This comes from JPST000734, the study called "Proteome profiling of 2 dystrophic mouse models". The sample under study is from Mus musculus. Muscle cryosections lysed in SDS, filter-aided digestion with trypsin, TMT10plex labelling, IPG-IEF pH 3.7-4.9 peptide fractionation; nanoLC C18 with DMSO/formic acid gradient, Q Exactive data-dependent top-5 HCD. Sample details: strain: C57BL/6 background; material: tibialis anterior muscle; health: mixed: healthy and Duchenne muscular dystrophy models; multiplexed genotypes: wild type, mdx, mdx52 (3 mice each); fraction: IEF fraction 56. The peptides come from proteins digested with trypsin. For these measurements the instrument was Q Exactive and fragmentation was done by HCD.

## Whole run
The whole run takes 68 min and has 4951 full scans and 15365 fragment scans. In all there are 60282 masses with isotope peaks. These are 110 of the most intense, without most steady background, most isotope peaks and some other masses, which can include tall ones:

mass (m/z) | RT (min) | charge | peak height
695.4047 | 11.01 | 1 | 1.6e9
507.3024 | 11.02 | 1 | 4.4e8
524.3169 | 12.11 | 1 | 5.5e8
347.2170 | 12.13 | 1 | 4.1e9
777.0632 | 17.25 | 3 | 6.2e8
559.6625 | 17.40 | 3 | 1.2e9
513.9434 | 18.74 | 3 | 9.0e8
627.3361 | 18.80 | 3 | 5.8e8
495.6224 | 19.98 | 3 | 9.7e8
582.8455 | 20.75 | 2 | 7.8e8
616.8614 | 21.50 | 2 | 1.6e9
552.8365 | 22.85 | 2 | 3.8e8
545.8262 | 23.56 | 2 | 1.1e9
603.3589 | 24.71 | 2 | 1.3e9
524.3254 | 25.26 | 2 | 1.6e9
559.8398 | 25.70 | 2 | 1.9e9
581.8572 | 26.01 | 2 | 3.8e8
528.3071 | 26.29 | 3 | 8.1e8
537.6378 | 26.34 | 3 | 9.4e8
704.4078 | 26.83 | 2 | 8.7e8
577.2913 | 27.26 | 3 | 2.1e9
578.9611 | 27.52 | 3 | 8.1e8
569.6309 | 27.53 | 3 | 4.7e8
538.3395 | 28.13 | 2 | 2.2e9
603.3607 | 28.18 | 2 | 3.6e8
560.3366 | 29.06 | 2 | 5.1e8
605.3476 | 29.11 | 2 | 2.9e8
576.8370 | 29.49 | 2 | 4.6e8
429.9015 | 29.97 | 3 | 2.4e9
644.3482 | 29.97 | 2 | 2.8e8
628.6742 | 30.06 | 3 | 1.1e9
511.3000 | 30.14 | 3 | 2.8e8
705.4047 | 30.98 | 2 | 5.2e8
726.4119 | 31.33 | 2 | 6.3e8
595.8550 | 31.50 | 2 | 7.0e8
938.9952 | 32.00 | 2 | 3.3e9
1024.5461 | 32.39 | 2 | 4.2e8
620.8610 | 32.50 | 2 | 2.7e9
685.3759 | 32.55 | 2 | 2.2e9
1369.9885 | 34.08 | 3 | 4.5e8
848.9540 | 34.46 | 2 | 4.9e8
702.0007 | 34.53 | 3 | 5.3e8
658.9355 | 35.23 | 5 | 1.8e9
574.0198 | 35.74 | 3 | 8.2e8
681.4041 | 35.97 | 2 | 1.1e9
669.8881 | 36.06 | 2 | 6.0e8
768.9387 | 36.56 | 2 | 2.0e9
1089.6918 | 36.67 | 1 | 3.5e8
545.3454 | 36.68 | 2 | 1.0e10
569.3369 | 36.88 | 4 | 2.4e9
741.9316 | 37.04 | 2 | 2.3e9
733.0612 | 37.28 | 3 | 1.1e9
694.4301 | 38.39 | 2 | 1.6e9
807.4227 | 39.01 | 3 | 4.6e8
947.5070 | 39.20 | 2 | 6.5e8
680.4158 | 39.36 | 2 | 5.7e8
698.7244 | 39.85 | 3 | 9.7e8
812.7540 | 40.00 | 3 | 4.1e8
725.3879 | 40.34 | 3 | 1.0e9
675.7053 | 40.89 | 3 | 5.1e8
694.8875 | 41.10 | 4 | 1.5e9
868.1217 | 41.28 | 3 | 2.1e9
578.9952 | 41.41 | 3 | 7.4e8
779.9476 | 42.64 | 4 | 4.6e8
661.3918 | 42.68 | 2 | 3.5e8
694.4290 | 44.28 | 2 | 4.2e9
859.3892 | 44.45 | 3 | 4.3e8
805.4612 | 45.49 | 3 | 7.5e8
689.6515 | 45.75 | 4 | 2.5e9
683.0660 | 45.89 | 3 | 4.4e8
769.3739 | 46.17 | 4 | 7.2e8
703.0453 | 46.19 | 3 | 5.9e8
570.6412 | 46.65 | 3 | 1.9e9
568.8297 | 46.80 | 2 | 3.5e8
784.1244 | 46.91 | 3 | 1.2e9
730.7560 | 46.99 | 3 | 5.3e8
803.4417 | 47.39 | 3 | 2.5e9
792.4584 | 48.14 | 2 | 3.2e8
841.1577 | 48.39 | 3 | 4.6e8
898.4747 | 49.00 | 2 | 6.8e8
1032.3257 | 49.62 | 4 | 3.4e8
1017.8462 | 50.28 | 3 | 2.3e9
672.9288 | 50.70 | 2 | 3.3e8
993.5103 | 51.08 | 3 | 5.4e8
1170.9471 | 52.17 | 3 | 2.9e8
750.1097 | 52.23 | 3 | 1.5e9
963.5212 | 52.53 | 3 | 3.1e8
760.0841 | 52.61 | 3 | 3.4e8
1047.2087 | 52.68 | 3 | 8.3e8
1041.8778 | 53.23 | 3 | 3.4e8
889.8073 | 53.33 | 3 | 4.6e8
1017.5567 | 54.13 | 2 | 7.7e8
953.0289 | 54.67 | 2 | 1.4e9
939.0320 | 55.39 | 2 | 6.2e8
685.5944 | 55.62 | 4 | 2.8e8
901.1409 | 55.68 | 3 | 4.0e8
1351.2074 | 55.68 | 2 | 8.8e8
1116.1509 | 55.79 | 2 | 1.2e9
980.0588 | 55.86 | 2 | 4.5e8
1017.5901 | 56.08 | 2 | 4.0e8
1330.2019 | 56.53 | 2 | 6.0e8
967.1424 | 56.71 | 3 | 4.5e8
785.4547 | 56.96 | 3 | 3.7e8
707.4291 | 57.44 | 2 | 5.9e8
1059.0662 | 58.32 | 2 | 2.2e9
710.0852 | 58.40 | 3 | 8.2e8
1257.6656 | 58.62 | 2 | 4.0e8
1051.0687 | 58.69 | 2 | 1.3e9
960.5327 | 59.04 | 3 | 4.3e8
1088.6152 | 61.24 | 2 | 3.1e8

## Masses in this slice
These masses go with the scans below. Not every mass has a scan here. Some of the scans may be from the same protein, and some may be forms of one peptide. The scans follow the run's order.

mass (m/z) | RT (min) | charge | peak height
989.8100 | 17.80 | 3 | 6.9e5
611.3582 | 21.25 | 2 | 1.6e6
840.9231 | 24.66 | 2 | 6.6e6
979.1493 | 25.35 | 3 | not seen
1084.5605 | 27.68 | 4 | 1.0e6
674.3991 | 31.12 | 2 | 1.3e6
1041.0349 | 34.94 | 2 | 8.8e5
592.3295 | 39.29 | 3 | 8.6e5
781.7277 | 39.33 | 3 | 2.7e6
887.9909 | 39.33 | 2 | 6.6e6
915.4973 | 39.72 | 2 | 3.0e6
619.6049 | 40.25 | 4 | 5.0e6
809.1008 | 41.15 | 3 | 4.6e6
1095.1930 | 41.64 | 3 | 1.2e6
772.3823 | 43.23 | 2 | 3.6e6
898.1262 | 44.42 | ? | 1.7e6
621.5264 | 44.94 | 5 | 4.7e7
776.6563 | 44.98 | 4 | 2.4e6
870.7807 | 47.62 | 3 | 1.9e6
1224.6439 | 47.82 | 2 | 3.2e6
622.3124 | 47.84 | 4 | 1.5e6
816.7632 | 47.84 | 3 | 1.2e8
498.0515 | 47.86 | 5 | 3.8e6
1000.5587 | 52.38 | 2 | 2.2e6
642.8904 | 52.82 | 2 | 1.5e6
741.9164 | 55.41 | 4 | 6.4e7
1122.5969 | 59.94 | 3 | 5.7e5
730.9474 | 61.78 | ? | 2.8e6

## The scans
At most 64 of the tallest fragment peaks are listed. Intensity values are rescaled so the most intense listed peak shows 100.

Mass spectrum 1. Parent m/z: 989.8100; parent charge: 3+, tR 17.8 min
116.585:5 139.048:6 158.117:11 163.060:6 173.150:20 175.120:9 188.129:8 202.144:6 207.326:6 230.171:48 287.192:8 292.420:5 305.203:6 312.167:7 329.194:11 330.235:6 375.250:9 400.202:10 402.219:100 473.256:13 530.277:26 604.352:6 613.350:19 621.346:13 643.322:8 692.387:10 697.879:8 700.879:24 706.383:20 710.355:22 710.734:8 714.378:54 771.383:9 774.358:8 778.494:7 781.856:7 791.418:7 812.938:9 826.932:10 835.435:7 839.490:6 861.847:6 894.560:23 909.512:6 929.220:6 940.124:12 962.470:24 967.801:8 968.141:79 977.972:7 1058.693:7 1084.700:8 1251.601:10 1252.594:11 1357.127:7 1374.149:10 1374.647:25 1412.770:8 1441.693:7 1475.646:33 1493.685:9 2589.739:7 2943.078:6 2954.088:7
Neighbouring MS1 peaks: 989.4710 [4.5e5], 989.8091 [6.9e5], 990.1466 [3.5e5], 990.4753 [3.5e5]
What each peak is:
- 175.120: y1
- 230.171: tag ion
- 287.192: b1
- 312.167: y3-NH3
- 329.194: y3
- 402.219: b2
- 473.256: b3
- 530.277: b4
- 613.350: b9++
- 643.322: b5
- 706.383: b11++
- 710.355: y7-CH4SO
- 771.383: b7
- 774.358: y7
- 791.418: b13++
Suggested sequence: (tmt)-GDAGP(ox)AGPK(tmt)GEP(ox)GSPGENGAP(ox)GQM(ox)GPR
Assignment confidence: doubtful
Runners-up: (tmt)-GDAGP(ox)AGPK(tmt)GEPGSP(ox)GENGAP(ox)GQM(ox)GPR (doubtful)
The fragments leave the site open.
Protein: Collagen alpha-1(I) chain (Col1a1, P11087), if the peptide is right

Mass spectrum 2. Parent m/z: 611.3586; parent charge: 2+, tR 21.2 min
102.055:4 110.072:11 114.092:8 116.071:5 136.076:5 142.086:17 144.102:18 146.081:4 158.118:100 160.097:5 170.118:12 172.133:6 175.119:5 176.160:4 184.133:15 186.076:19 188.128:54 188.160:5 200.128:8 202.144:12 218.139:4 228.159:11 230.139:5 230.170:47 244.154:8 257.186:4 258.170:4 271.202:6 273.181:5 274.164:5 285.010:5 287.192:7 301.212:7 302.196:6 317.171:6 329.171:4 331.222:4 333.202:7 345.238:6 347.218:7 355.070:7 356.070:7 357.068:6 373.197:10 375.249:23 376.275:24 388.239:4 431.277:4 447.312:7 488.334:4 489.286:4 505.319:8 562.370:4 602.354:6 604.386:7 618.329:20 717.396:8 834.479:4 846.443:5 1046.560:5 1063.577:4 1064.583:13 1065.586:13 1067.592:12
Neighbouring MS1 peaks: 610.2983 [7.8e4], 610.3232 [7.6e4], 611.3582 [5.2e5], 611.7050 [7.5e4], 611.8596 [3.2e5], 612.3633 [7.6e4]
What each peak is:
- 102.055: Imm-E
- 230.170: tag ion
- 287.192: b1
- 376.275: y1
- 388.239: b2
- 489.286: b3
- 505.319: y2
- 602.354: precursor-H2O++
- 604.386: y3
- 618.329: b4
- 717.396: b5
- 834.479: y5
- 846.443: b6
Suggested sequence: (tmt)-GTTEVEK(tmt)
Assignment confidence: fairly confident
Runners-up: -
Protein: Chromodomain-helicase-DNA-binding protein 4 (Chd4, Q6PDQ2)

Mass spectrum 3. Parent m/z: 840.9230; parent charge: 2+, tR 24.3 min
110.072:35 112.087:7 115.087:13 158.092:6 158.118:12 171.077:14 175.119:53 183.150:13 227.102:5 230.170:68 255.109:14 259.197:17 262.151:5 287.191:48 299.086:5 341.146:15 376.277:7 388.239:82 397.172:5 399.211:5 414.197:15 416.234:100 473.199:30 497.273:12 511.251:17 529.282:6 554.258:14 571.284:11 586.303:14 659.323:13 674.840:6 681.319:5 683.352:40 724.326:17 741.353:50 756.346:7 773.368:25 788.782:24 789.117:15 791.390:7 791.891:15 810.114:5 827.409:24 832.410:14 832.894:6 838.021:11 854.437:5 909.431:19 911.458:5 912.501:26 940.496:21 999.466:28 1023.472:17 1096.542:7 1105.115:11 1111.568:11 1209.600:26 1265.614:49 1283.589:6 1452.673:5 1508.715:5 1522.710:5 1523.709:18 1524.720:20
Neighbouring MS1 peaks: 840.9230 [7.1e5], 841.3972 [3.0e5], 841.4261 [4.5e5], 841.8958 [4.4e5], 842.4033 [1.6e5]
What each peak is:
- 112.087: Imm-R-NH3
- 158.092: y1-NH3
- 171.077: internal P(ox)G
- 175.119: y1
- 230.170: tag ion
- 259.197: a1
- 287.191: b1
- 388.239: a2
- 397.172: internal EP(ox)GP
- 416.234: b2
- 529.282: b3
- 554.258: y5-NH3
- 571.284: y5
- 586.303: b4
- 683.352: b5
- 724.326: y7-NH3
- 741.353: y7
- 827.409: b7
- 832.410: precursor-NH3++
- 854.437: y8
- 911.458: y9
- 912.501: a8
- 940.496: b8
- 1265.614: y13
Suggested sequence: (tmt)-GEP(ox)GPSGLP(ox)GPP(ox)GER
Assignment confidence: leaning
Runners-up: -
Protein: Collagen alpha-1(I) chain (Col1a1, P11087), if the peptide is right

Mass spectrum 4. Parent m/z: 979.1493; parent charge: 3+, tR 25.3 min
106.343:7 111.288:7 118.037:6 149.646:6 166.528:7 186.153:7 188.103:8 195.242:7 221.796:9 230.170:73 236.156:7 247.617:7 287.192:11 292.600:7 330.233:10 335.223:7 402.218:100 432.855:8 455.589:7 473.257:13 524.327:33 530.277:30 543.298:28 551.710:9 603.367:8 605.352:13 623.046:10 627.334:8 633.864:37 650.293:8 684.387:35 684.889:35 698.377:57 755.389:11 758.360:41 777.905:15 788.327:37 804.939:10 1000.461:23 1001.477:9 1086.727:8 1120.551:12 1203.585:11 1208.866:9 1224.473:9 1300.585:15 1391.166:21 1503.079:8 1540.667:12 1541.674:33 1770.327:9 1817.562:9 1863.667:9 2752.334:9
What each peak is:
- 230.170: tag ion
- 287.192: b1
- 402.218: b2
- 473.257: b3
- 530.277: b4
- 605.352: b9++
- 627.334: b5
- 633.864: b10++
- 650.293: y13++
- 755.389: b7
- 758.360: y7
- 1000.461: y10
- 1203.585: y23++
- 1540.667: y16
Suggested sequence: (tmt)-GDAGPAGPK(tmt)GEPGSP(ox)GENGAP(ox)GQMGPR
Assignment confidence: doubtful
Runners-up: (tmt)-GDAGPAGPK(tmt)GEPGSP(ox)GENGAPGQM(ox)GPR (doubtful); (tmt)-GDAGPAGPK(tmt)GEP(ox)GSPGENGAP(ox)GQMGPR (doubtful); (tmt)-GDAGPAGPK(tmt)GEP(ox)GSPGENGAPGQM(ox)GPR (doubtful)
The fragments leave the site open.
Protein: Collagen alpha-1(I) chain (Col1a1, P11087), if the peptide is right

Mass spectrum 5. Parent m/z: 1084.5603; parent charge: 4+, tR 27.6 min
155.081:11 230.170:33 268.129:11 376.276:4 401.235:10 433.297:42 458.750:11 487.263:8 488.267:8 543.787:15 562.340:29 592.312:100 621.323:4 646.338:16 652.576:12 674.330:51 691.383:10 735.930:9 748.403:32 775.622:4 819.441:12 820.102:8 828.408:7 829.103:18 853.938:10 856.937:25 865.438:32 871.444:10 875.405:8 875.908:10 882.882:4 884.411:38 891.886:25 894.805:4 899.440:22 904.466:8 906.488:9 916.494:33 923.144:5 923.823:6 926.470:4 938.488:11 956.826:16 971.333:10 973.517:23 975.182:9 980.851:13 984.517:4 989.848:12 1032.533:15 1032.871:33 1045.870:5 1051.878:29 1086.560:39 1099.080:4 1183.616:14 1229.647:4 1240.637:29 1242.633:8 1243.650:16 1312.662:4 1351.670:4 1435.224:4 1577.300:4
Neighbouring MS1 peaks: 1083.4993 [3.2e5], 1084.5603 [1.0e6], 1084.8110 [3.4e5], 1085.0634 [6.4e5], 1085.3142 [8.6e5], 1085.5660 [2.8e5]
What each peak is:
- 155.081: internal PG
- 230.170: tag ion
- 268.129: internal GPP(ox)
- 376.276: y1
- 401.235: b2
- 433.297: y2
- 458.750: y7++
- 487.263: y8++
- 488.267: b3
- 543.787: y9++
- 562.340: y3
- 592.312: y10++
- 646.338: a5
- 674.330: b5
- 691.383: y4
- 748.403: y5
- 819.441: y6
- 828.408: b7
- 829.103: b20+++
- 856.937: b14++
- 871.444: a8
- 899.440: b8
- 916.494: y7
- 956.826: b25+++
- 973.517: y8
- 989.848: b26+++
- 1032.533: b27+++
- 1032.871: b27+++ isotope
- 1086.560: y9
- 1183.616: y10
- 1240.637: y11
- 1351.670: y12-NH3
Suggested sequence: (tmt)-GNSGEPGAP(ox)GNK(tmt)GDTGAK(tmt)GEPGATGVQGPP(ox)GPAGEEGK(tmt)
Assignment confidence: leaning
Runners-up: -
Protein: Collagen alpha-1(I) chain (Col1a1, P11087), if the peptide is right

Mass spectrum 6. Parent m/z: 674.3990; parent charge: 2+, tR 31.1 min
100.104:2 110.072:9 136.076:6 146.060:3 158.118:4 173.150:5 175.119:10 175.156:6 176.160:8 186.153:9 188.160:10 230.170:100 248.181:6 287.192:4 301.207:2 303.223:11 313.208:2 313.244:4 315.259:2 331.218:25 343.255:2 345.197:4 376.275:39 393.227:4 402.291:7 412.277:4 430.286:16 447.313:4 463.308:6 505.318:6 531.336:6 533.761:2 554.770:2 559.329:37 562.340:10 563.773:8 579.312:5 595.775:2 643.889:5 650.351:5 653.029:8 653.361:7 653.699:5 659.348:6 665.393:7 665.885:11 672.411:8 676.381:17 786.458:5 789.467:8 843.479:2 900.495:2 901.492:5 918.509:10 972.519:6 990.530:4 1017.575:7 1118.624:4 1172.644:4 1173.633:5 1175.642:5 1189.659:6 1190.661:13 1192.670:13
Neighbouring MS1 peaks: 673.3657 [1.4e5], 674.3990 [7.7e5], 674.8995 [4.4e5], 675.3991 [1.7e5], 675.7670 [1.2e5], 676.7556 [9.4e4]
What each peak is:
- 230.170: tag ion
- 303.223: a1
- 331.218: b1
- 376.275: y1
- 402.291: a2
- 412.277: b2-H2O
- 430.286: b2
- 505.318: y2
- 531.336: a3
- 559.329: b3
- 562.340: y3
- 665.393: precursor-H2O++
- 665.885: precursor-NH3++
- 672.411: b4
- 676.381: y4
- 786.458: b5
- 789.467: y5
- 843.479: b6
- 900.495: y6-H2O
- 918.509: y6
- 972.519: b7
- 1017.575: y7
Suggested sequence: (tmt)-TVEINGEK(tmt)
Assignment confidence: confident
Runners-up: -
Protein: Ras-related protein Rab-35 (Rab35, Q6PHN9) (or a close relative)

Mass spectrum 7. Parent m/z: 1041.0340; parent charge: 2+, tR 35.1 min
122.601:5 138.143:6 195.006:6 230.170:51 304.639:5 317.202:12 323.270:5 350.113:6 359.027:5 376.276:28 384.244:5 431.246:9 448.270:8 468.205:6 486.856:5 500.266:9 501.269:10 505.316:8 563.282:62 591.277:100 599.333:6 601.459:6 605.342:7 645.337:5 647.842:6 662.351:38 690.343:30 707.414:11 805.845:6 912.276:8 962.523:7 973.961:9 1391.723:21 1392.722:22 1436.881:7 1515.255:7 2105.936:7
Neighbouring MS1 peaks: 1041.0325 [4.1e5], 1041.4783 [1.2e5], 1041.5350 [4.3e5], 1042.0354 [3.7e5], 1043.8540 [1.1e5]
What each peak is:
- 230.170: tag ion
- 317.202: b1
- 376.276: y1
- 431.246: b2
- 505.316: y2
- 563.282: a3
- 591.277: b3
- 647.842: y9++
- 662.351: a4
- 690.343: b4
- 707.414: y4
- 1391.723: y10
- 1392.722: y10 isotope
Suggested sequence: (tmt)-SNC(cam)VPPPETYTTEK(tmt)
Assignment confidence: confident
Runners-up: -
Protein: UPF0690 protein C1orf52 homolog (Q9CWU4)

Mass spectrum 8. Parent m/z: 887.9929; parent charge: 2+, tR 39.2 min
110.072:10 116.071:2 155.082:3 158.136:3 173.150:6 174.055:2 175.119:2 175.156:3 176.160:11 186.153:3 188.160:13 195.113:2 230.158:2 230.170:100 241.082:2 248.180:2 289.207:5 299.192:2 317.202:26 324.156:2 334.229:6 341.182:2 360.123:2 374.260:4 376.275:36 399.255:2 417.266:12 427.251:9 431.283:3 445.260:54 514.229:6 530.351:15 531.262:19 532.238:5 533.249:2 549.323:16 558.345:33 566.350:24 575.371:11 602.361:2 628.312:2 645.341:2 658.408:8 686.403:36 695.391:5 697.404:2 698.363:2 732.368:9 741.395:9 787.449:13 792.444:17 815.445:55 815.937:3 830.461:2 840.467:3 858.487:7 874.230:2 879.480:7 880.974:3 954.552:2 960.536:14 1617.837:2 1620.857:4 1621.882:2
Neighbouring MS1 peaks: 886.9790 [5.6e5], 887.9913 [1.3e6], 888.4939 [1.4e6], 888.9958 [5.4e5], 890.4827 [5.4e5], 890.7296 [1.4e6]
What each peak is:
- 195.113: internal PP
- 230.170: tag ion
- 289.207: a1
- 317.202: b1
- 324.156: internal PPE
- 376.275: y1
- 417.266: a2
- 427.251: b2-H2O
- 445.260: b2
- 514.229: internal PPEW(kyn)
- 530.351: a3
- 549.323: y2-NH3
- 558.345: b3
- 566.350: y2
- 658.408: a4
- 686.403: b4
- 695.391: y3
- 787.449: a5
- 792.444: y4
- 815.445: b5
- 879.480: precursor-NH3++
- 960.536: y6
Suggested sequence: (tmt)-SQLQEAPPEW(kyn)K(tmt)
Assignment confidence: fairly confident
Runners-up: -
Protein: Fibrinogen alpha chain (Fga, E9PV24)

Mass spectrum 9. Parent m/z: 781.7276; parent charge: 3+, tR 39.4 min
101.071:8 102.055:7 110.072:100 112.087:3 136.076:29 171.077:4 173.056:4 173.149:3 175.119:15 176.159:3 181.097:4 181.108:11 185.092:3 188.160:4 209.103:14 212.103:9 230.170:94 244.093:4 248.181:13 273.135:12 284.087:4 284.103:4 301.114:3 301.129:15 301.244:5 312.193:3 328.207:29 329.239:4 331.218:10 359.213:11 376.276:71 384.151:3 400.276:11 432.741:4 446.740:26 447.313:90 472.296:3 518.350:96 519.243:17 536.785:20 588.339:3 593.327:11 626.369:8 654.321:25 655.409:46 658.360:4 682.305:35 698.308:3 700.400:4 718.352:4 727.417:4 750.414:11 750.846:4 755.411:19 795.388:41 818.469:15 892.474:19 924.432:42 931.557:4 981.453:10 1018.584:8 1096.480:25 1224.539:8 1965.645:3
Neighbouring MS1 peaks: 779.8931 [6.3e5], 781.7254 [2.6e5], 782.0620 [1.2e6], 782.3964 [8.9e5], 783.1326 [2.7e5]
What each peak is:
- 101.071: Imm-Q
- 102.055: Imm-E
- 110.072: Imm-H
- 136.076: Imm-Y
- 173.056: internal GD
- 181.108: internal HA-CO
- 209.103: internal HA
- 230.170: tag ion
- 244.093: internal DQ
- 273.135: internal YH-CO
- 301.114: internal GDQ
- 301.129: internal YH
- 328.207: y4++
- 331.218: a1
- 359.213: b1
- 376.276: y1
- 447.313: y2
- 518.350: y3
- 519.243: b2
- 655.409: y4
- 682.305: b3
- 795.388: b4
- 818.469: y5
- 924.432: b5
- 931.557: y6
- 981.453: b6
- 1018.584: y7
- 1096.480: b7
- 1224.539: b8
Suggested sequence: (tmt)-EC(cam)YLEGDQTSLYHAAK(tmt)
Assignment confidence: confident
Runners-up: -
Protein: Vacuolar protein sorting-associated protein 33A (Vps33a, Q9D2N9)

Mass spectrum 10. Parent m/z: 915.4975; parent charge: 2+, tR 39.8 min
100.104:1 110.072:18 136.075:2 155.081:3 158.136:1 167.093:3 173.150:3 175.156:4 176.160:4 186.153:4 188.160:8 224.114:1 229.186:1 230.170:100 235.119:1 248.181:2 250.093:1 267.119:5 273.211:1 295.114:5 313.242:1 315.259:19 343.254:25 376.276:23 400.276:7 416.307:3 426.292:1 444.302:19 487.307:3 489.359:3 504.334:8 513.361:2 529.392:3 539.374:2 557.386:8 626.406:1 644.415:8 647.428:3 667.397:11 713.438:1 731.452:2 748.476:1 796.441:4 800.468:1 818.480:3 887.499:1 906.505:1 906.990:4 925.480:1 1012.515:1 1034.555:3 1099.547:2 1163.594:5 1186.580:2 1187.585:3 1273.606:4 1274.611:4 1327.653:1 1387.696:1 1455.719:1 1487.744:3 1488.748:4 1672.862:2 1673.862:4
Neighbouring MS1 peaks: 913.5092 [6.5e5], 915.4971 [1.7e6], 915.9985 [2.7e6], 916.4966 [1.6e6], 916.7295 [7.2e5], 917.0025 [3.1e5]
What each peak is:
- 136.075: Imm-Y
- 230.170: tag ion
- 315.259: a1
- 343.254: b1
- 376.276: y1
- 416.307: a2
- 426.292: b2-H2O
- 444.302: b2
- 487.307: y2-NH3
- 504.334: y2
- 529.392: a3
- 539.374: b3-H2O
- 557.386: b3
- 626.406: b4-H2O
- 644.415: b4
- 667.397: y3
- 713.438: b5-H2O
- 731.452: b5
- 796.441: y4
- 800.468: b6-H2O
- 818.480: b6
- 887.499: b7-H2O
- 906.990: precursor-NH3++
- 925.480: y5
- 1012.515: y6
- 1034.555: b8
- 1099.547: y7
- 1163.594: b9
- 1186.580: y8
- 1187.585: y8 isotope
- 1273.606: y9
- 1274.611: y9 isotope
- 1487.744: y11
- 1488.748: y11 isotope
Suggested sequence: (tmt)-ITLSSSSEEYQK(tmt)
Assignment confidence: confident
Runners-up: -
Protein: Protein mono-ADP-ribosyltransferase PARP12 (Parp12, Q8BZ20)

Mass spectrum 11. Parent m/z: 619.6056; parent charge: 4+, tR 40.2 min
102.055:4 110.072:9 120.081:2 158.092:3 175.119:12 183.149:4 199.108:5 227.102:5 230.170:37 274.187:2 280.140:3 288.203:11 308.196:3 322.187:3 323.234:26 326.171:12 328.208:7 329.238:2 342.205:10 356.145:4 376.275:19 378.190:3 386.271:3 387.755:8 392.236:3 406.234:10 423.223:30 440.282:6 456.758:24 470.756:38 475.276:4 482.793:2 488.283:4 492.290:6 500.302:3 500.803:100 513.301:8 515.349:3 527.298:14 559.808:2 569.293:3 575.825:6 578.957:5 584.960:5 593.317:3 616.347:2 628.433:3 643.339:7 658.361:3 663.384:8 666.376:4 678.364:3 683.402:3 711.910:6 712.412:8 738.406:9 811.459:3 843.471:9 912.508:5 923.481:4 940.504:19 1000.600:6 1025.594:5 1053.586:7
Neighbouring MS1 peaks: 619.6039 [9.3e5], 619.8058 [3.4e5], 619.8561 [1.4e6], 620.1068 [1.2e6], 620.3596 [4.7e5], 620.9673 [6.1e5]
What each peak is:
- 102.055: Imm-E
- 199.108: internal PE-CO
- 227.102: internal PE
- 230.170: tag ion
- 308.196: internal LPP
- 323.234: y3++
- 326.171: internal PLD
- 342.205: b4++
- 356.145: internal PEE
- 376.275: y1
- 386.271: b1
- 387.755: y4++
- 406.234: b5++
- 423.223: internal PPLD
- 440.282: b2-NH3
- 470.756: b6++
- 492.290: y6-NH3++
- 500.803: y6++
- 515.349: y2-NH3
- 527.298: b7++
- 575.825: b8++
- 628.433: y3-NH3
- 663.384: y9++
- 666.376: b4-NH3
- 683.402: b4
- 711.910: y10++
- 712.412: y10++ isotope
- 738.406: b11++
- 811.459: b5
- 912.508: a6
- 923.481: b6-NH3
- 940.504: b6
- 1000.600: y6
- 1025.594: a7
- 1053.586: b7
Suggested sequence: (tmt)-RAPEQELPPLDPEEIRK(tmt)
Assignment confidence: confident
Runners-up: -
Protein: Ribonucleoprotein PTB-binding 1 (Raver1, Q9CW46)

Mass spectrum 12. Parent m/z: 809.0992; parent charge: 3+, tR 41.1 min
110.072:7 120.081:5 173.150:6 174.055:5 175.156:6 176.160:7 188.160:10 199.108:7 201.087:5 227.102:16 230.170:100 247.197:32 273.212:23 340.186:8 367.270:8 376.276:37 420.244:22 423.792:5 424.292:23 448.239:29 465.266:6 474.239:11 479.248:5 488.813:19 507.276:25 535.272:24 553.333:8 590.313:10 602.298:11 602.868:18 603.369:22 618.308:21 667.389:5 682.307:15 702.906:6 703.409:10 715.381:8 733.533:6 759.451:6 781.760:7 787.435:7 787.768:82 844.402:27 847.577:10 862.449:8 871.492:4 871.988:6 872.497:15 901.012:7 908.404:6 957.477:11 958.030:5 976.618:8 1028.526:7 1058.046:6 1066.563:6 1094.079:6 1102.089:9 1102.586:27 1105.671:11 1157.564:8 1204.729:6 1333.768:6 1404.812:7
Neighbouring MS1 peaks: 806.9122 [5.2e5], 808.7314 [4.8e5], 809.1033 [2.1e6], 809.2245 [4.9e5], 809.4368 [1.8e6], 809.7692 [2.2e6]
What each peak is:
- 230.170: tag ion
- 340.186: internal PEL
- 367.270: y2++
- 376.276: y1
- 420.244: a1
- 424.292: y3++
- 448.239: b1
- 488.813: y4++
- 507.276: a2
- 535.272: b2
- 553.333: y5++
- 602.868: y6++
- 603.369: y6++ isotope
- 618.308: b3-CH4SO
- 667.389: y7++
- 682.307: b3
- 702.906: y8++
- 703.409: y8++ isotope
- 733.533: y2
- 759.451: y9++
- 787.768: precursor-CH4SO+++
- 844.402: b5-CH4SO
- 847.577: y3
- 872.497: y11++
- 908.404: b5
- 976.618: y4
- 1028.526: b7-CH4SO
- 1105.671: y5
- 1157.564: b8-CH4SO
- 1204.729: y6
- 1333.768: y7
- 1404.812: y8
Suggested sequence: (tmt)-W(diox)SM(ox)PELAEVEENK(tmt)K(tmt)
Assignment confidence: fairly confident
Runners-up: -
Protein: Chromodomain-helicase-DNA-binding protein 4 (Chd4, Q6PDQ2)

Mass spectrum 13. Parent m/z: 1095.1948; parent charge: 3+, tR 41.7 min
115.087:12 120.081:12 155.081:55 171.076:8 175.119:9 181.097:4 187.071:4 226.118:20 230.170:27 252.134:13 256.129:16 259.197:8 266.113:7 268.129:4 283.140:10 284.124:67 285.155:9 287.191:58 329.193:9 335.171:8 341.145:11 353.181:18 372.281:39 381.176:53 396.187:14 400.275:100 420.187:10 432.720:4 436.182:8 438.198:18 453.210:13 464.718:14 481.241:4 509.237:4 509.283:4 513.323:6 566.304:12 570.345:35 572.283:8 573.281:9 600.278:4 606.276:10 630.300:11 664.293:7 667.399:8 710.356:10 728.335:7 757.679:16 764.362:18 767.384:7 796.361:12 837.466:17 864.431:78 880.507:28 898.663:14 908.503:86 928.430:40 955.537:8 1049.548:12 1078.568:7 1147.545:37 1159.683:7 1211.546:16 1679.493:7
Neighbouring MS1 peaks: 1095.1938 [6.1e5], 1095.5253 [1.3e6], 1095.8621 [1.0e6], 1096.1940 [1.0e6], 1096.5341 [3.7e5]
What each peak is:
- 120.081: Imm-F
- 155.081: internal GP
- 171.076: internal P(ox)G
- 175.119: y1
- 187.071: internal GE
- 226.118: internal PQ
- 230.170: tag ion
- 252.134: internal GPP
- 259.197: a1
- 266.113: internal PGE-H2O
- 268.129: internal P(ox)GP
- 283.140: internal GPQ
- 284.124: internal PGE
- 287.191: b1
- 329.193: y3
- 341.145: internal GEPG
- 372.281: a2
- 381.176: internal P(ox)GPP(ox)
- 396.187: internal P(ox)GPQ
- 400.275: b2
- 432.720: y10-CH4SO++
- 438.198: internal P(ox)GPP(ox)G
- 453.210: internal P(ox)GPQG
- 464.718: y10++
- 509.237: internal P(ox)GPP(ox)GA
- 509.283: y5-CH4SO
- 513.323: b3
- 566.304: y6-CH4SO
- 570.345: b4
- 573.281: y5
- 600.278: internal P(ox)GPQGF
- 606.276: y13++
- 630.300: y6
- 667.399: b5
- 710.356: y8-CH4SO
- 764.362: y17-CH4SO++
- 767.384: y9-CH4SO
- 796.361: y17++
- 837.466: b7
- 864.431: y10-CH4SO
- 880.507: a8
- 908.503: b8
- 928.430: y10
- 1078.568: b10
- 1147.545: y13-CH4SO
- 1211.546: y13
Suggested sequence: (tmt)-GLP(ox)GPP(ox)GAP(ox)GPQGFQGPPGEPGEPGGSGPM(ox)GPR
Assignment confidence: doubtful
Runners-up: -
Protein: Collagen alpha-1(I) chain (Col1a1, P11087), if the peptide is right

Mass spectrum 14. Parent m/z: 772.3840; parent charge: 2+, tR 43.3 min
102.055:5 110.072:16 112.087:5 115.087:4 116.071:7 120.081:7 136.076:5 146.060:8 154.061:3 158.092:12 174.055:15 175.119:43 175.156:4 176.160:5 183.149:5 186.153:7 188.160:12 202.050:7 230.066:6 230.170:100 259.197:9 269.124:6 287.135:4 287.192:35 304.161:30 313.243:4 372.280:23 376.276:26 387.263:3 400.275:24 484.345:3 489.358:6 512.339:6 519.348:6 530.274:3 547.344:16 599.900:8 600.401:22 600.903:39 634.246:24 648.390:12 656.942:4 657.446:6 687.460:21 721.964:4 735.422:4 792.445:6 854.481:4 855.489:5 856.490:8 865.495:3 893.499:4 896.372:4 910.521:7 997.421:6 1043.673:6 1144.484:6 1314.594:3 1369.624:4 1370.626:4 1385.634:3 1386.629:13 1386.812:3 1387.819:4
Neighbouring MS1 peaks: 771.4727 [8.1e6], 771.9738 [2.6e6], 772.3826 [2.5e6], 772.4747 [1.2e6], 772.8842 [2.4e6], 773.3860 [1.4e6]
What each peak is:
- 102.055: Imm-E
- 112.087: Imm-R-NH3
- 120.081: Imm-F
- 158.092: y1-NH3
- 175.119: y1
- 230.170: tag ion
- 259.197: a1
- 287.135: y2-NH3
- 287.192: b1
- 304.161: y2
- 372.280: a2
- 400.275: b2
- 519.348: a3
- 547.344: b3
- 634.246: y4-NH3
- 648.390: b4
- 735.422: b5
- 792.445: b6
- 865.495: a7
- 893.499: b7
- 896.372: y7
- 997.421: y8
- 1144.484: y9
Suggested sequence: (tmt)-GIFTSGTW(diox)EER
Assignment confidence: fairly confident
Runners-up: -
Protein: Rab3 GTPase-activating protein catalytic subunit (Rab3gap1, Q80UJ7)

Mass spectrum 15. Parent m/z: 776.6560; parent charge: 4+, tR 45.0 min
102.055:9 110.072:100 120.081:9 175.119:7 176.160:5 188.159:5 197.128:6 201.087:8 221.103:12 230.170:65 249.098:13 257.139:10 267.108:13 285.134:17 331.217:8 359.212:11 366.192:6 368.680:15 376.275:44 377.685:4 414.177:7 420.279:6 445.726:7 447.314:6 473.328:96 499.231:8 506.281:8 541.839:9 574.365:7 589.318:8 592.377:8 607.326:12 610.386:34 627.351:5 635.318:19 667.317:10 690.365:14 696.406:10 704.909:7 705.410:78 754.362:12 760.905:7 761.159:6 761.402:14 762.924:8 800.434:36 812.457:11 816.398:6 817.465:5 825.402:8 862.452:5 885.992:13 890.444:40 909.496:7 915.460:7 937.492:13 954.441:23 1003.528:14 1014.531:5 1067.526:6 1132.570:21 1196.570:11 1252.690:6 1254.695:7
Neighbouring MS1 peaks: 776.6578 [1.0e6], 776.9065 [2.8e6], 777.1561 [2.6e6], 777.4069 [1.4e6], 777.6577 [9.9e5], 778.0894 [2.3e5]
What each peak is:
- 102.055: Imm-E
- 110.072: Imm-H
- 120.081: Imm-F
- 201.087: internal AE
- 230.170: tag ion
- 249.098: internal EH-H2O
- 257.139: internal HF-CO
- 267.108: internal EH
- 285.134: internal HF
- 331.217: a1
- 359.212: b1
- 376.275: y1
- 414.177: internal EHF
- 473.328: y2
- 499.231: internal HFVD
- 506.281: b2
- 541.839: y5++
- 589.318: b3-H2O
- 592.377: y3-H2O
- 607.326: b3
- 610.386: y3
- 667.317: b9++
- 690.365: b4-CH4SO
- 696.406: y8-H2O++
- 705.410: y8++
- 754.362: b4
- 761.402: b5-CH4SO
- 762.924: y9++
- 800.434: internal PTEK(tmt)D
- 812.457: y10++
- 825.402: b5
- 885.992: y11++
- 890.444: b6-CH4SO
- 937.492: internal PTEK(tmt)DH
- 954.441: b6
- 1003.528: b7-CH4SO
- 1067.526: b7
- 1132.570: b8-CH4SO
- 1196.570: b8
Suggested sequence: (tmt)-EFTM(ox)AEIEHFVDPTEK(tmt)DHPK(tmt)
Assignment confidence: confident
Runners-up: -
Protein: Glycine--tRNA ligase (Gars1, Q9CZD3)

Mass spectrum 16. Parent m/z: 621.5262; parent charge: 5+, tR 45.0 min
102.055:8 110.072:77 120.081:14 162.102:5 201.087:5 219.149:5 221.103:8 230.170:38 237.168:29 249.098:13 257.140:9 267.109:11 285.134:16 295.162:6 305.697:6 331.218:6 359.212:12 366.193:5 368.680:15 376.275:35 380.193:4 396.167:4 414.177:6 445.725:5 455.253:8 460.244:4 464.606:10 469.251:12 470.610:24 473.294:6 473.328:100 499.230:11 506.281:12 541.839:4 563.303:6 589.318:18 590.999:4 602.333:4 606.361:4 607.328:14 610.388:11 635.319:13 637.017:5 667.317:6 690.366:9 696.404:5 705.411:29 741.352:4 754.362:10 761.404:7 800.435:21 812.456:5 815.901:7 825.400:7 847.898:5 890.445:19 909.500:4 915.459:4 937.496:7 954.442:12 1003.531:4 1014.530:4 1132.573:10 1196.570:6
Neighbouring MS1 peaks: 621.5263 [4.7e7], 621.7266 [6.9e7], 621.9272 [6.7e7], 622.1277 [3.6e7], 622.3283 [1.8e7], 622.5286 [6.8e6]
The same neutral mass as scan 15, in a different charge state and at about the same time. The peaks in common include scan 15's b8, b9++, y1, y2, y3, y5++, y8++ and y10++.
What each peak is:
- 102.055: Imm-E
- 110.072: Imm-H
- 120.081: Imm-F
- 201.087: internal AE
- 230.170: tag ion
- 237.168: y2++
- 249.098: internal EH-H2O
- 257.140: internal HF-CO
- 267.109: internal EH
- 285.134: internal HF
- 305.697: y3++
- 331.218: a1
- 359.212: b1
- 376.275: y1
- 380.193: internal IEH
- 396.167: internal EHF-H2O
- 414.177: internal EHF
- 470.610: y8+++
- 473.294: internal K(tmt)D
- 473.328: y2
- 499.230: internal HFVD
- 506.281: b2
- 541.839: y5++
- 589.318: b3-H2O
- 590.999: y11+++
- 602.333: internal EK(tmt)D
- 606.361: y6++
- 607.328: b3
- 610.388: y3
- 667.317: b9++
- 690.366: b4-CH4SO
- 696.404: y8-H2O++
- 705.411: y8++
- 754.362: b4
- 761.404: b5-CH4SO
- 800.435: internal PTEK(tmt)D
- 812.456: y10++
- 825.400: b5
- 847.898: b12++
- 890.445: b6-CH4SO
- 937.496: internal PTEK(tmt)DH
- 954.442: b6
- 1003.531: b7-CH4SO
- 1132.573: b8-CH4SO
- 1196.570: b8
Suggested sequence: (tmt)-EFTM(ox)AEIEHFVDPTEK(tmt)DHPK(tmt)
Assignment confidence: confident
Runners-up: -
Protein: Glycine--tRNA ligase (Gars1, Q9CZD3)

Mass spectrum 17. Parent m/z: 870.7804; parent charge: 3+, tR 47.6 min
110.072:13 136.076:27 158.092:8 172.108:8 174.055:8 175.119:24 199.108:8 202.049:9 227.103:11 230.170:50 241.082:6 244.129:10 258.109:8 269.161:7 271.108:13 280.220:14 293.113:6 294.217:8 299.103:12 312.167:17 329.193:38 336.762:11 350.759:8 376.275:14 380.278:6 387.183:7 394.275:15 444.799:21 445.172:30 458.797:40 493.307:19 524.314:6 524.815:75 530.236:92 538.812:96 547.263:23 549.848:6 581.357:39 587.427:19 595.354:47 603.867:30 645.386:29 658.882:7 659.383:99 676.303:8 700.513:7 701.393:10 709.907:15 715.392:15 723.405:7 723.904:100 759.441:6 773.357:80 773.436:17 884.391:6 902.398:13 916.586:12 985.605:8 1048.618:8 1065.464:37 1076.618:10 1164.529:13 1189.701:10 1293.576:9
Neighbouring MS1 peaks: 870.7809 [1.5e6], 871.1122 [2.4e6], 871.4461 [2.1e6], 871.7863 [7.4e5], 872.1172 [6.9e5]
What each peak is:
- 136.076: Imm-Y
- 158.092: y1-NH3
- 175.119: y1
- 199.108: internal EP-CO
- 227.103: internal EP
- 230.170: tag ion
- 258.109: internal QE
- 293.113: internal YE
- 294.217: b1++
- 312.167: y3-NH3
- 329.193: y3
- 350.759: b2++
- 387.183: y6++
- 394.275: b3++
- 445.172: internal PEW(diox)
- 458.797: b4++
- 530.236: y4-NH3
- 538.812: b5++
- 547.263: y4
- 587.427: b1
- 595.354: b6++
- 659.383: b7++
- 676.303: y5
- 700.513: b2
- 715.392: b8-NH3++
- 723.904: b8++
- 773.357: y6
- 773.436: b9++
- 884.391: y7-H2O
- 902.398: y7
- 916.586: b4
- 1048.618: a5
- 1065.464: y8
- 1076.618: b5
- 1164.529: y9
- 1189.701: b6
- 1293.576: y10
Suggested sequence: (tmt)-K(tmt)LSEC(cam)LQEVYEPEW(diox)PGR
Assignment confidence: fairly confident
Runners-up: -
Protein: Myc box-dependent-interacting protein 1 (Bin1, O08539)

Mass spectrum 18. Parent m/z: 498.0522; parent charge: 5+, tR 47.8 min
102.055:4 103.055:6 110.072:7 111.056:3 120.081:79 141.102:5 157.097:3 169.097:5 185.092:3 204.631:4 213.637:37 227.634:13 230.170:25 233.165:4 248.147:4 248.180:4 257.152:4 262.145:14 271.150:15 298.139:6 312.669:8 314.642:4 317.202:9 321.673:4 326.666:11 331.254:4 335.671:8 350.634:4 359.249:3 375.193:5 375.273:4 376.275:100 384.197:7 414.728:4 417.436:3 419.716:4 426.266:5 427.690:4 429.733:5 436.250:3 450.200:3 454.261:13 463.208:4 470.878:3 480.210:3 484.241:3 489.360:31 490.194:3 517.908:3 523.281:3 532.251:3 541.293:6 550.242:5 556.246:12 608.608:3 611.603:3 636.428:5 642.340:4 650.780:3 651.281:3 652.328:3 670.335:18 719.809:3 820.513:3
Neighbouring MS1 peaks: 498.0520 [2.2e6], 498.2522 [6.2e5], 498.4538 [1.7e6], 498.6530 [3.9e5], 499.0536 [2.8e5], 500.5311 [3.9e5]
What each peak is:
- 102.055: Imm-E
- 110.072: Imm-H
- 120.081: Imm-F
- 141.102: internal PA-CO
- 157.097: internal PS-CO
- 169.097: internal PA
- 185.092: internal PS
- 227.634: b2++
- 230.170: tag ion
- 262.145: b3-H2O++
- 271.150: b3++
- 298.139: internal EPA
- 317.202: b1
- 326.666: b4-H2O++
- 335.671: b4++
- 359.249: y1-NH3
- 375.193: b5-H2O++
- 376.275: y1
- 384.197: b5++
- 419.716: b6++
- 426.266: a2
- 436.250: b2-H2O
- 454.261: b2
- 489.360: y2
- 523.281: b3-H2O
- 541.293: b3
- 636.428: y3
- 642.340: a4
- 652.328: b4-H2O
- 670.335: b4
- 719.809: b11++
- 820.513: y5
Suggested sequence: (tmt)-SHSEPAEFSAQLDPSFIK(tmt) + a calcium ion in place of two protons (+37.947 Da) (site open)
Assignment confidence: fairly confident
Runners-up: -
Protein: 3-mercaptopyruvate sulfurtransferase (Mpst, Q99J99)

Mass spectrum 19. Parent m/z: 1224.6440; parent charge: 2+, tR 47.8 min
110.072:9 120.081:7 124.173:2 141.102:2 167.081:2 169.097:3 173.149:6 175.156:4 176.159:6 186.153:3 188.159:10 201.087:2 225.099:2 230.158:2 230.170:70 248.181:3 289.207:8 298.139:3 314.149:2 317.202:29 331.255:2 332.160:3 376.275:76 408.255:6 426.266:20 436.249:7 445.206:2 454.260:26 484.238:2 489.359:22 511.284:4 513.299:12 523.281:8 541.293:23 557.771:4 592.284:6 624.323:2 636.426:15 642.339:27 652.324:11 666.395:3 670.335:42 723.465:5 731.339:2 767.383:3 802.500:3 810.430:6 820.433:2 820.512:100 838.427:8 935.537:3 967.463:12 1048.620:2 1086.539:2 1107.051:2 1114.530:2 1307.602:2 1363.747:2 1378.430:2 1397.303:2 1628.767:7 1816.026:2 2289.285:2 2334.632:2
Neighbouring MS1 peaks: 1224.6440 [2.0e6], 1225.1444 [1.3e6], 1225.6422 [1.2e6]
Relative to scan 18, the neutral mass is about 37.95 Da lighter. Shared peaks include that scan's b1, b2, b3, b4, y1, y2, y3 and y5.
What each peak is:
- 110.072: Imm-H
- 120.081: Imm-F
- 141.102: internal PA-CO
- 169.097: internal PA
- 201.087: internal AE
- 225.099: internal HS
- 230.170: tag ion
- 289.207: a1
- 298.139: internal EPA
- 314.149: internal PSF-H2O
- 317.202: b1
- 332.160: internal PSF
- 376.275: y1
- 426.266: a2
- 436.249: b2-H2O
- 445.206: internal PAEF
- 454.260: b2
- 489.359: y2
- 513.299: a3
- 523.281: b3-H2O
- 541.293: b3
- 592.284: b9-H2O++
- 636.426: y3
- 642.339: a4
- 652.324: b4-H2O
- 670.335: b4
- 723.465: y4
- 767.383: b5
- 802.500: y5-H2O
- 810.430: a6
- 820.512: y5
- 838.427: b6
- 935.537: y6
- 967.463: b7
- 1048.620: y7
- 1086.539: a8
- 1114.530: b8
- 1628.767: b13
Suggested sequence: (tmt)-SHSEPAEFSAQLDPSFIK(tmt)
Assignment confidence: confident
Runners-up: -
Protein: 3-mercaptopyruvate sulfurtransferase (Mpst, Q99J99)

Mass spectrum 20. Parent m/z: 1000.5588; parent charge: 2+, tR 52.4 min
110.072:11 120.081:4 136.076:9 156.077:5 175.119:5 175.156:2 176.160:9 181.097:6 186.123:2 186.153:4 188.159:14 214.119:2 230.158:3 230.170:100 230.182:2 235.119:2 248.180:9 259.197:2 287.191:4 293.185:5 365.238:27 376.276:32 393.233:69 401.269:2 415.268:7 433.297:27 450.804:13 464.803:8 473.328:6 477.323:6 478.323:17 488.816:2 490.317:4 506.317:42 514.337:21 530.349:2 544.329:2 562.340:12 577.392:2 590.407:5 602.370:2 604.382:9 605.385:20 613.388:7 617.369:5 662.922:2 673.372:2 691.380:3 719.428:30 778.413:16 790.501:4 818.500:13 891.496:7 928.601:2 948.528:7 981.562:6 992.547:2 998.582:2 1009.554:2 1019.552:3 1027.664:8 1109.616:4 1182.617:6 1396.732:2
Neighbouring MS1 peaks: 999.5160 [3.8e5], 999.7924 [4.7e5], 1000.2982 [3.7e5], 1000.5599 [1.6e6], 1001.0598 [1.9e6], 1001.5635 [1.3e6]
What each peak is:
- 136.076: Imm-Y
- 186.123: internal VN-CO
- 214.119: internal VN
- 230.170: tag ion
- 365.238: a1
- 376.276: y1
- 393.233: b1
- 433.297: y2
- 478.323: a2
- 506.317: b2
- 544.329: y3-H2O
- 562.340: y3
- 577.392: a3
- 605.385: b3
- 673.372: y4-H2O
- 691.380: y4
- 719.428: b4
- 778.413: y5
- 790.501: a5
- 818.500: b5
- 891.496: y6
- 981.562: b6
- 1019.552: y7
- 1109.616: b7
- 1182.617: y8
Suggested sequence: (tmt)-YIVNVYQISEEGK(tmt)
Assignment confidence: confident
Runners-up: -
Protein: Fibronectin (Fn1, P11276)

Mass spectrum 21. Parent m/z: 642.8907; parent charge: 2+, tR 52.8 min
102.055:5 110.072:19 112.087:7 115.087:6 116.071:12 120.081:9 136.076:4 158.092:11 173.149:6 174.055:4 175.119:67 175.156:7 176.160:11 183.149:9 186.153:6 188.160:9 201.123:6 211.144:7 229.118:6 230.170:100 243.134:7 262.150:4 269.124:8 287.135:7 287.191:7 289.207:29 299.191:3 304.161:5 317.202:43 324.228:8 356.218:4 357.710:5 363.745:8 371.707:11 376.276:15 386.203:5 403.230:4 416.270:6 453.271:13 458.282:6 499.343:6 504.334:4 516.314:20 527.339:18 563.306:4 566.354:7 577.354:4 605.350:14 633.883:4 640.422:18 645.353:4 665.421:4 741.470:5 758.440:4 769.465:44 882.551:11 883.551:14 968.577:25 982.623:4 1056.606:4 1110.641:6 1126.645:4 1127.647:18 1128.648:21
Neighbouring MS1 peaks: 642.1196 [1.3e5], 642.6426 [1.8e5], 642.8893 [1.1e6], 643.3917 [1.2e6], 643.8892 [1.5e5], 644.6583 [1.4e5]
What each peak is:
- 102.055: Imm-E
- 112.087: Imm-R-NH3
- 158.092: y1-NH3
- 175.119: y1
- 183.149: internal PL-CO
- 201.123: internal VE-CO
- 211.144: internal PL
- 229.118: internal VE
- 230.170: tag ion
- 243.134: internal LE
- 287.135: y2-NH3
- 289.207: a1
- 304.161: y2
- 317.202: b1
- 324.228: internal PLL
- 356.218: internal LLE
- 386.203: y3-NH3
- 403.230: y3
- 453.271: internal PLLE
- 499.343: a3
- 516.314: y4
- 527.339: b3
- 566.354: internal PLLEI
- 633.883: precursor-H2O++
- 640.422: b4
- 645.353: y5
- 665.421: internal PLLEIV
- 741.470: a5
- 758.440: y6
- 769.465: b5
- 882.551: b6
- 968.577: y8
Suggested sequence: (tmt)-SPLLEIVER
Assignment confidence: confident
Runners-up: -
Protein: Twinfilin-1 (Twf1, Q91YR1)

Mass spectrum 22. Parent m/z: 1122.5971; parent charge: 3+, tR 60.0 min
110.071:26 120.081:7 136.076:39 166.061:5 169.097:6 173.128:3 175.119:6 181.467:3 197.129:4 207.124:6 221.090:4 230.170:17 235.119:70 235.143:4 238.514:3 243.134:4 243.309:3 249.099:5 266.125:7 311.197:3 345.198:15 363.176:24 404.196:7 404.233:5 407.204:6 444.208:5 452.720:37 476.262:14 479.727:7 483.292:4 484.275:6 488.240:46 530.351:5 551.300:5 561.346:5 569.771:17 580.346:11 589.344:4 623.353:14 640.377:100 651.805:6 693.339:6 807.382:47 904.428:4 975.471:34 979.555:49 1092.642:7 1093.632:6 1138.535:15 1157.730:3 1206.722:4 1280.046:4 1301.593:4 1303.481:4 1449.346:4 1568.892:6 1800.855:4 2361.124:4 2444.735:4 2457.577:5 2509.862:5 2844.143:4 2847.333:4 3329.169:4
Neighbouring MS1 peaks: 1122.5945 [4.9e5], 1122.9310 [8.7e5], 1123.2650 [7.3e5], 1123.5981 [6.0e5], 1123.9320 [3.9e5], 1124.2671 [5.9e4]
What each peak is:
- 110.071: Imm-H
- 120.081: Imm-F
- 136.076: Imm-Y
- 169.097: internal PA
- 175.119: y1
- 197.129: internal VP
- 207.124: internal PH-CO
- 230.170: tag ion
- 235.119: internal PH
- 243.134: internal LE
- 266.125: internal HQ
- 345.198: b1
- 363.176: internal PHQ
- 404.233: a2
- 476.262: internal PHQL
- 551.300: a3
- 589.344: internal PHQLL
- 623.353: y6-NH3
- 640.377: y6
- 693.339: b4
- 807.382: b5
- 904.428: b6
- 975.471: b7
- 979.555: y9
- 1092.642: y10
- 1138.535: b8
- 1301.593: b9
Suggested sequence: (tmt)-N(deam)SFNNPAYYVLEGVPHQLLPLEPPSLAR
Assignment confidence: fairly confident
Runners-up: -
Protein: Phosphatidylinositol 3,4,5-trisphosphate 5-phosphatase 2 (Inppl1, Q6P549)

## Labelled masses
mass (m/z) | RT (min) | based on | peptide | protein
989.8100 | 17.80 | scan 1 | (tmt)-GDAGP(ox)AGPK(tmt)GEP(ox)GSPGENGAP(ox)GQM(ox)GPR (only a guess) | Col1a1, if the peptide is right
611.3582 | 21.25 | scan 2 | (tmt)-GTTEVEK(tmt) | Chd4
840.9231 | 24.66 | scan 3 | (tmt)-GEP(ox)GPSGLP(ox)GPP(ox)GER (uncertain) | Col1a1, if the peptide is right
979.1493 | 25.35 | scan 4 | (tmt)-GDAGPAGPK(tmt)GEPGSP(ox)GENGAP(ox)GQMGPR (only a guess) | Col1a1, if the peptide is right
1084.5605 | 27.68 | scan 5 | (tmt)-GNSGEPGAP(ox)GNK(tmt)GDTGAK(tmt)GEPGATGVQGPP(ox)GPAGEEGK(tmt) (uncertain) | Col1a1, if the peptide is right
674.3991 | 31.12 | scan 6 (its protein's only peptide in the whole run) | (tmt)-TVEINGEK(tmt) | Rab35 (or a close relative) (rests on one peptide)
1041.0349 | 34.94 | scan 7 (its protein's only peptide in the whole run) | (tmt)-SNC(cam)VPPPETYTTEK(tmt) | UPF0690 protein C1orf52 homolog (Q9CWU4) (rests on one peptide)
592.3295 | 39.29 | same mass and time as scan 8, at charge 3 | (tmt)-SQLQEAPPEW(kyn)K(tmt) | Fga
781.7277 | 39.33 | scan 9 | (tmt)-EC(cam)YLEGDQTSLYHAAK(tmt) | Vps33a
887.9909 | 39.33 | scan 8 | (tmt)-SQLQEAPPEW(kyn)K(tmt) | Fga
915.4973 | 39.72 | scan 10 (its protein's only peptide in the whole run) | (tmt)-ITLSSSSEEYQK(tmt) | Parp12 (rests on one peptide)
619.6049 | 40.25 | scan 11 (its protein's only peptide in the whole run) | (tmt)-RAPEQELPPLDPEEIRK(tmt) | Raver1 (rests on one peptide)
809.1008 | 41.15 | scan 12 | (tmt)-W(diox)SM(ox)PELAEVEENK(tmt)K(tmt) | Chd4
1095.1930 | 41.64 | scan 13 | (tmt)-GLP(ox)GPP(ox)GAP(ox)GPQGFQGPPGEPGEPGGSGPM(ox)GPR (only a guess) | Col1a1, if the peptide is right
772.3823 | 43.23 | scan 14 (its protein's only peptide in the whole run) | (tmt)-GIFTSGTW(diox)EER | Rab3gap1 (rests on one peptide)
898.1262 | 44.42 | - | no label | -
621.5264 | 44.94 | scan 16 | (tmt)-EFTM(ox)AEIEHFVDPTEK(tmt)DHPK(tmt) | Gars1
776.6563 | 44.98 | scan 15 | (tmt)-EFTM(ox)AEIEHFVDPTEK(tmt)DHPK(tmt) | Gars1
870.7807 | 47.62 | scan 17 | (tmt)-K(tmt)LSEC(cam)LQEVYEPEW(diox)PGR | Bin1
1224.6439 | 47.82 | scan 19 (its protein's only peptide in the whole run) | (tmt)-SHSEPAEFSAQLDPSFIK(tmt) | Mpst (rests on one peptide)
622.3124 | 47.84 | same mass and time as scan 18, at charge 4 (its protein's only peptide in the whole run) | (tmt)-SHSEPAEFSAQLDPSFIK(tmt), carrying a calcium ion in place of two protons (+37.947 Da) at an undetermined site | Mpst (rests on one peptide)
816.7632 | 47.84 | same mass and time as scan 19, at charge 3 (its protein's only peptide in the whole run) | (tmt)-SHSEPAEFSAQLDPSFIK(tmt) | Mpst (rests on one peptide)
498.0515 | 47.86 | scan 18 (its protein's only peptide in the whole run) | (tmt)-SHSEPAEFSAQLDPSFIK(tmt) with a calcium ion in place of two protons (+37.947 Da); the site is not settled | Mpst (rests on one peptide)
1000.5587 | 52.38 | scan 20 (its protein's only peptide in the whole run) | (tmt)-YIVNVYQISEEGK(tmt) | Fn1 (rests on one peptide)
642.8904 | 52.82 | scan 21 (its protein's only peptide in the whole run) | (tmt)-SPLLEIVER | Twf1 (rests on one peptide)
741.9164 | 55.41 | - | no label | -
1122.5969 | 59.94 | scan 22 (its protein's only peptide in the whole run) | (tmt)-N(deam)SFNNPAYYVLEGVPHQLLPLEPPSLAR | Inppl1 (rests on one peptide)
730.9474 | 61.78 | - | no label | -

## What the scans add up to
- Scans 2 and 12: 2 peptides of Chromodomain-helicase-DNA-binding protein 4 (Chd4, Q6PDQ2). These scans cover residues 1509-1522 and 1640-1646 of its 1915 residues.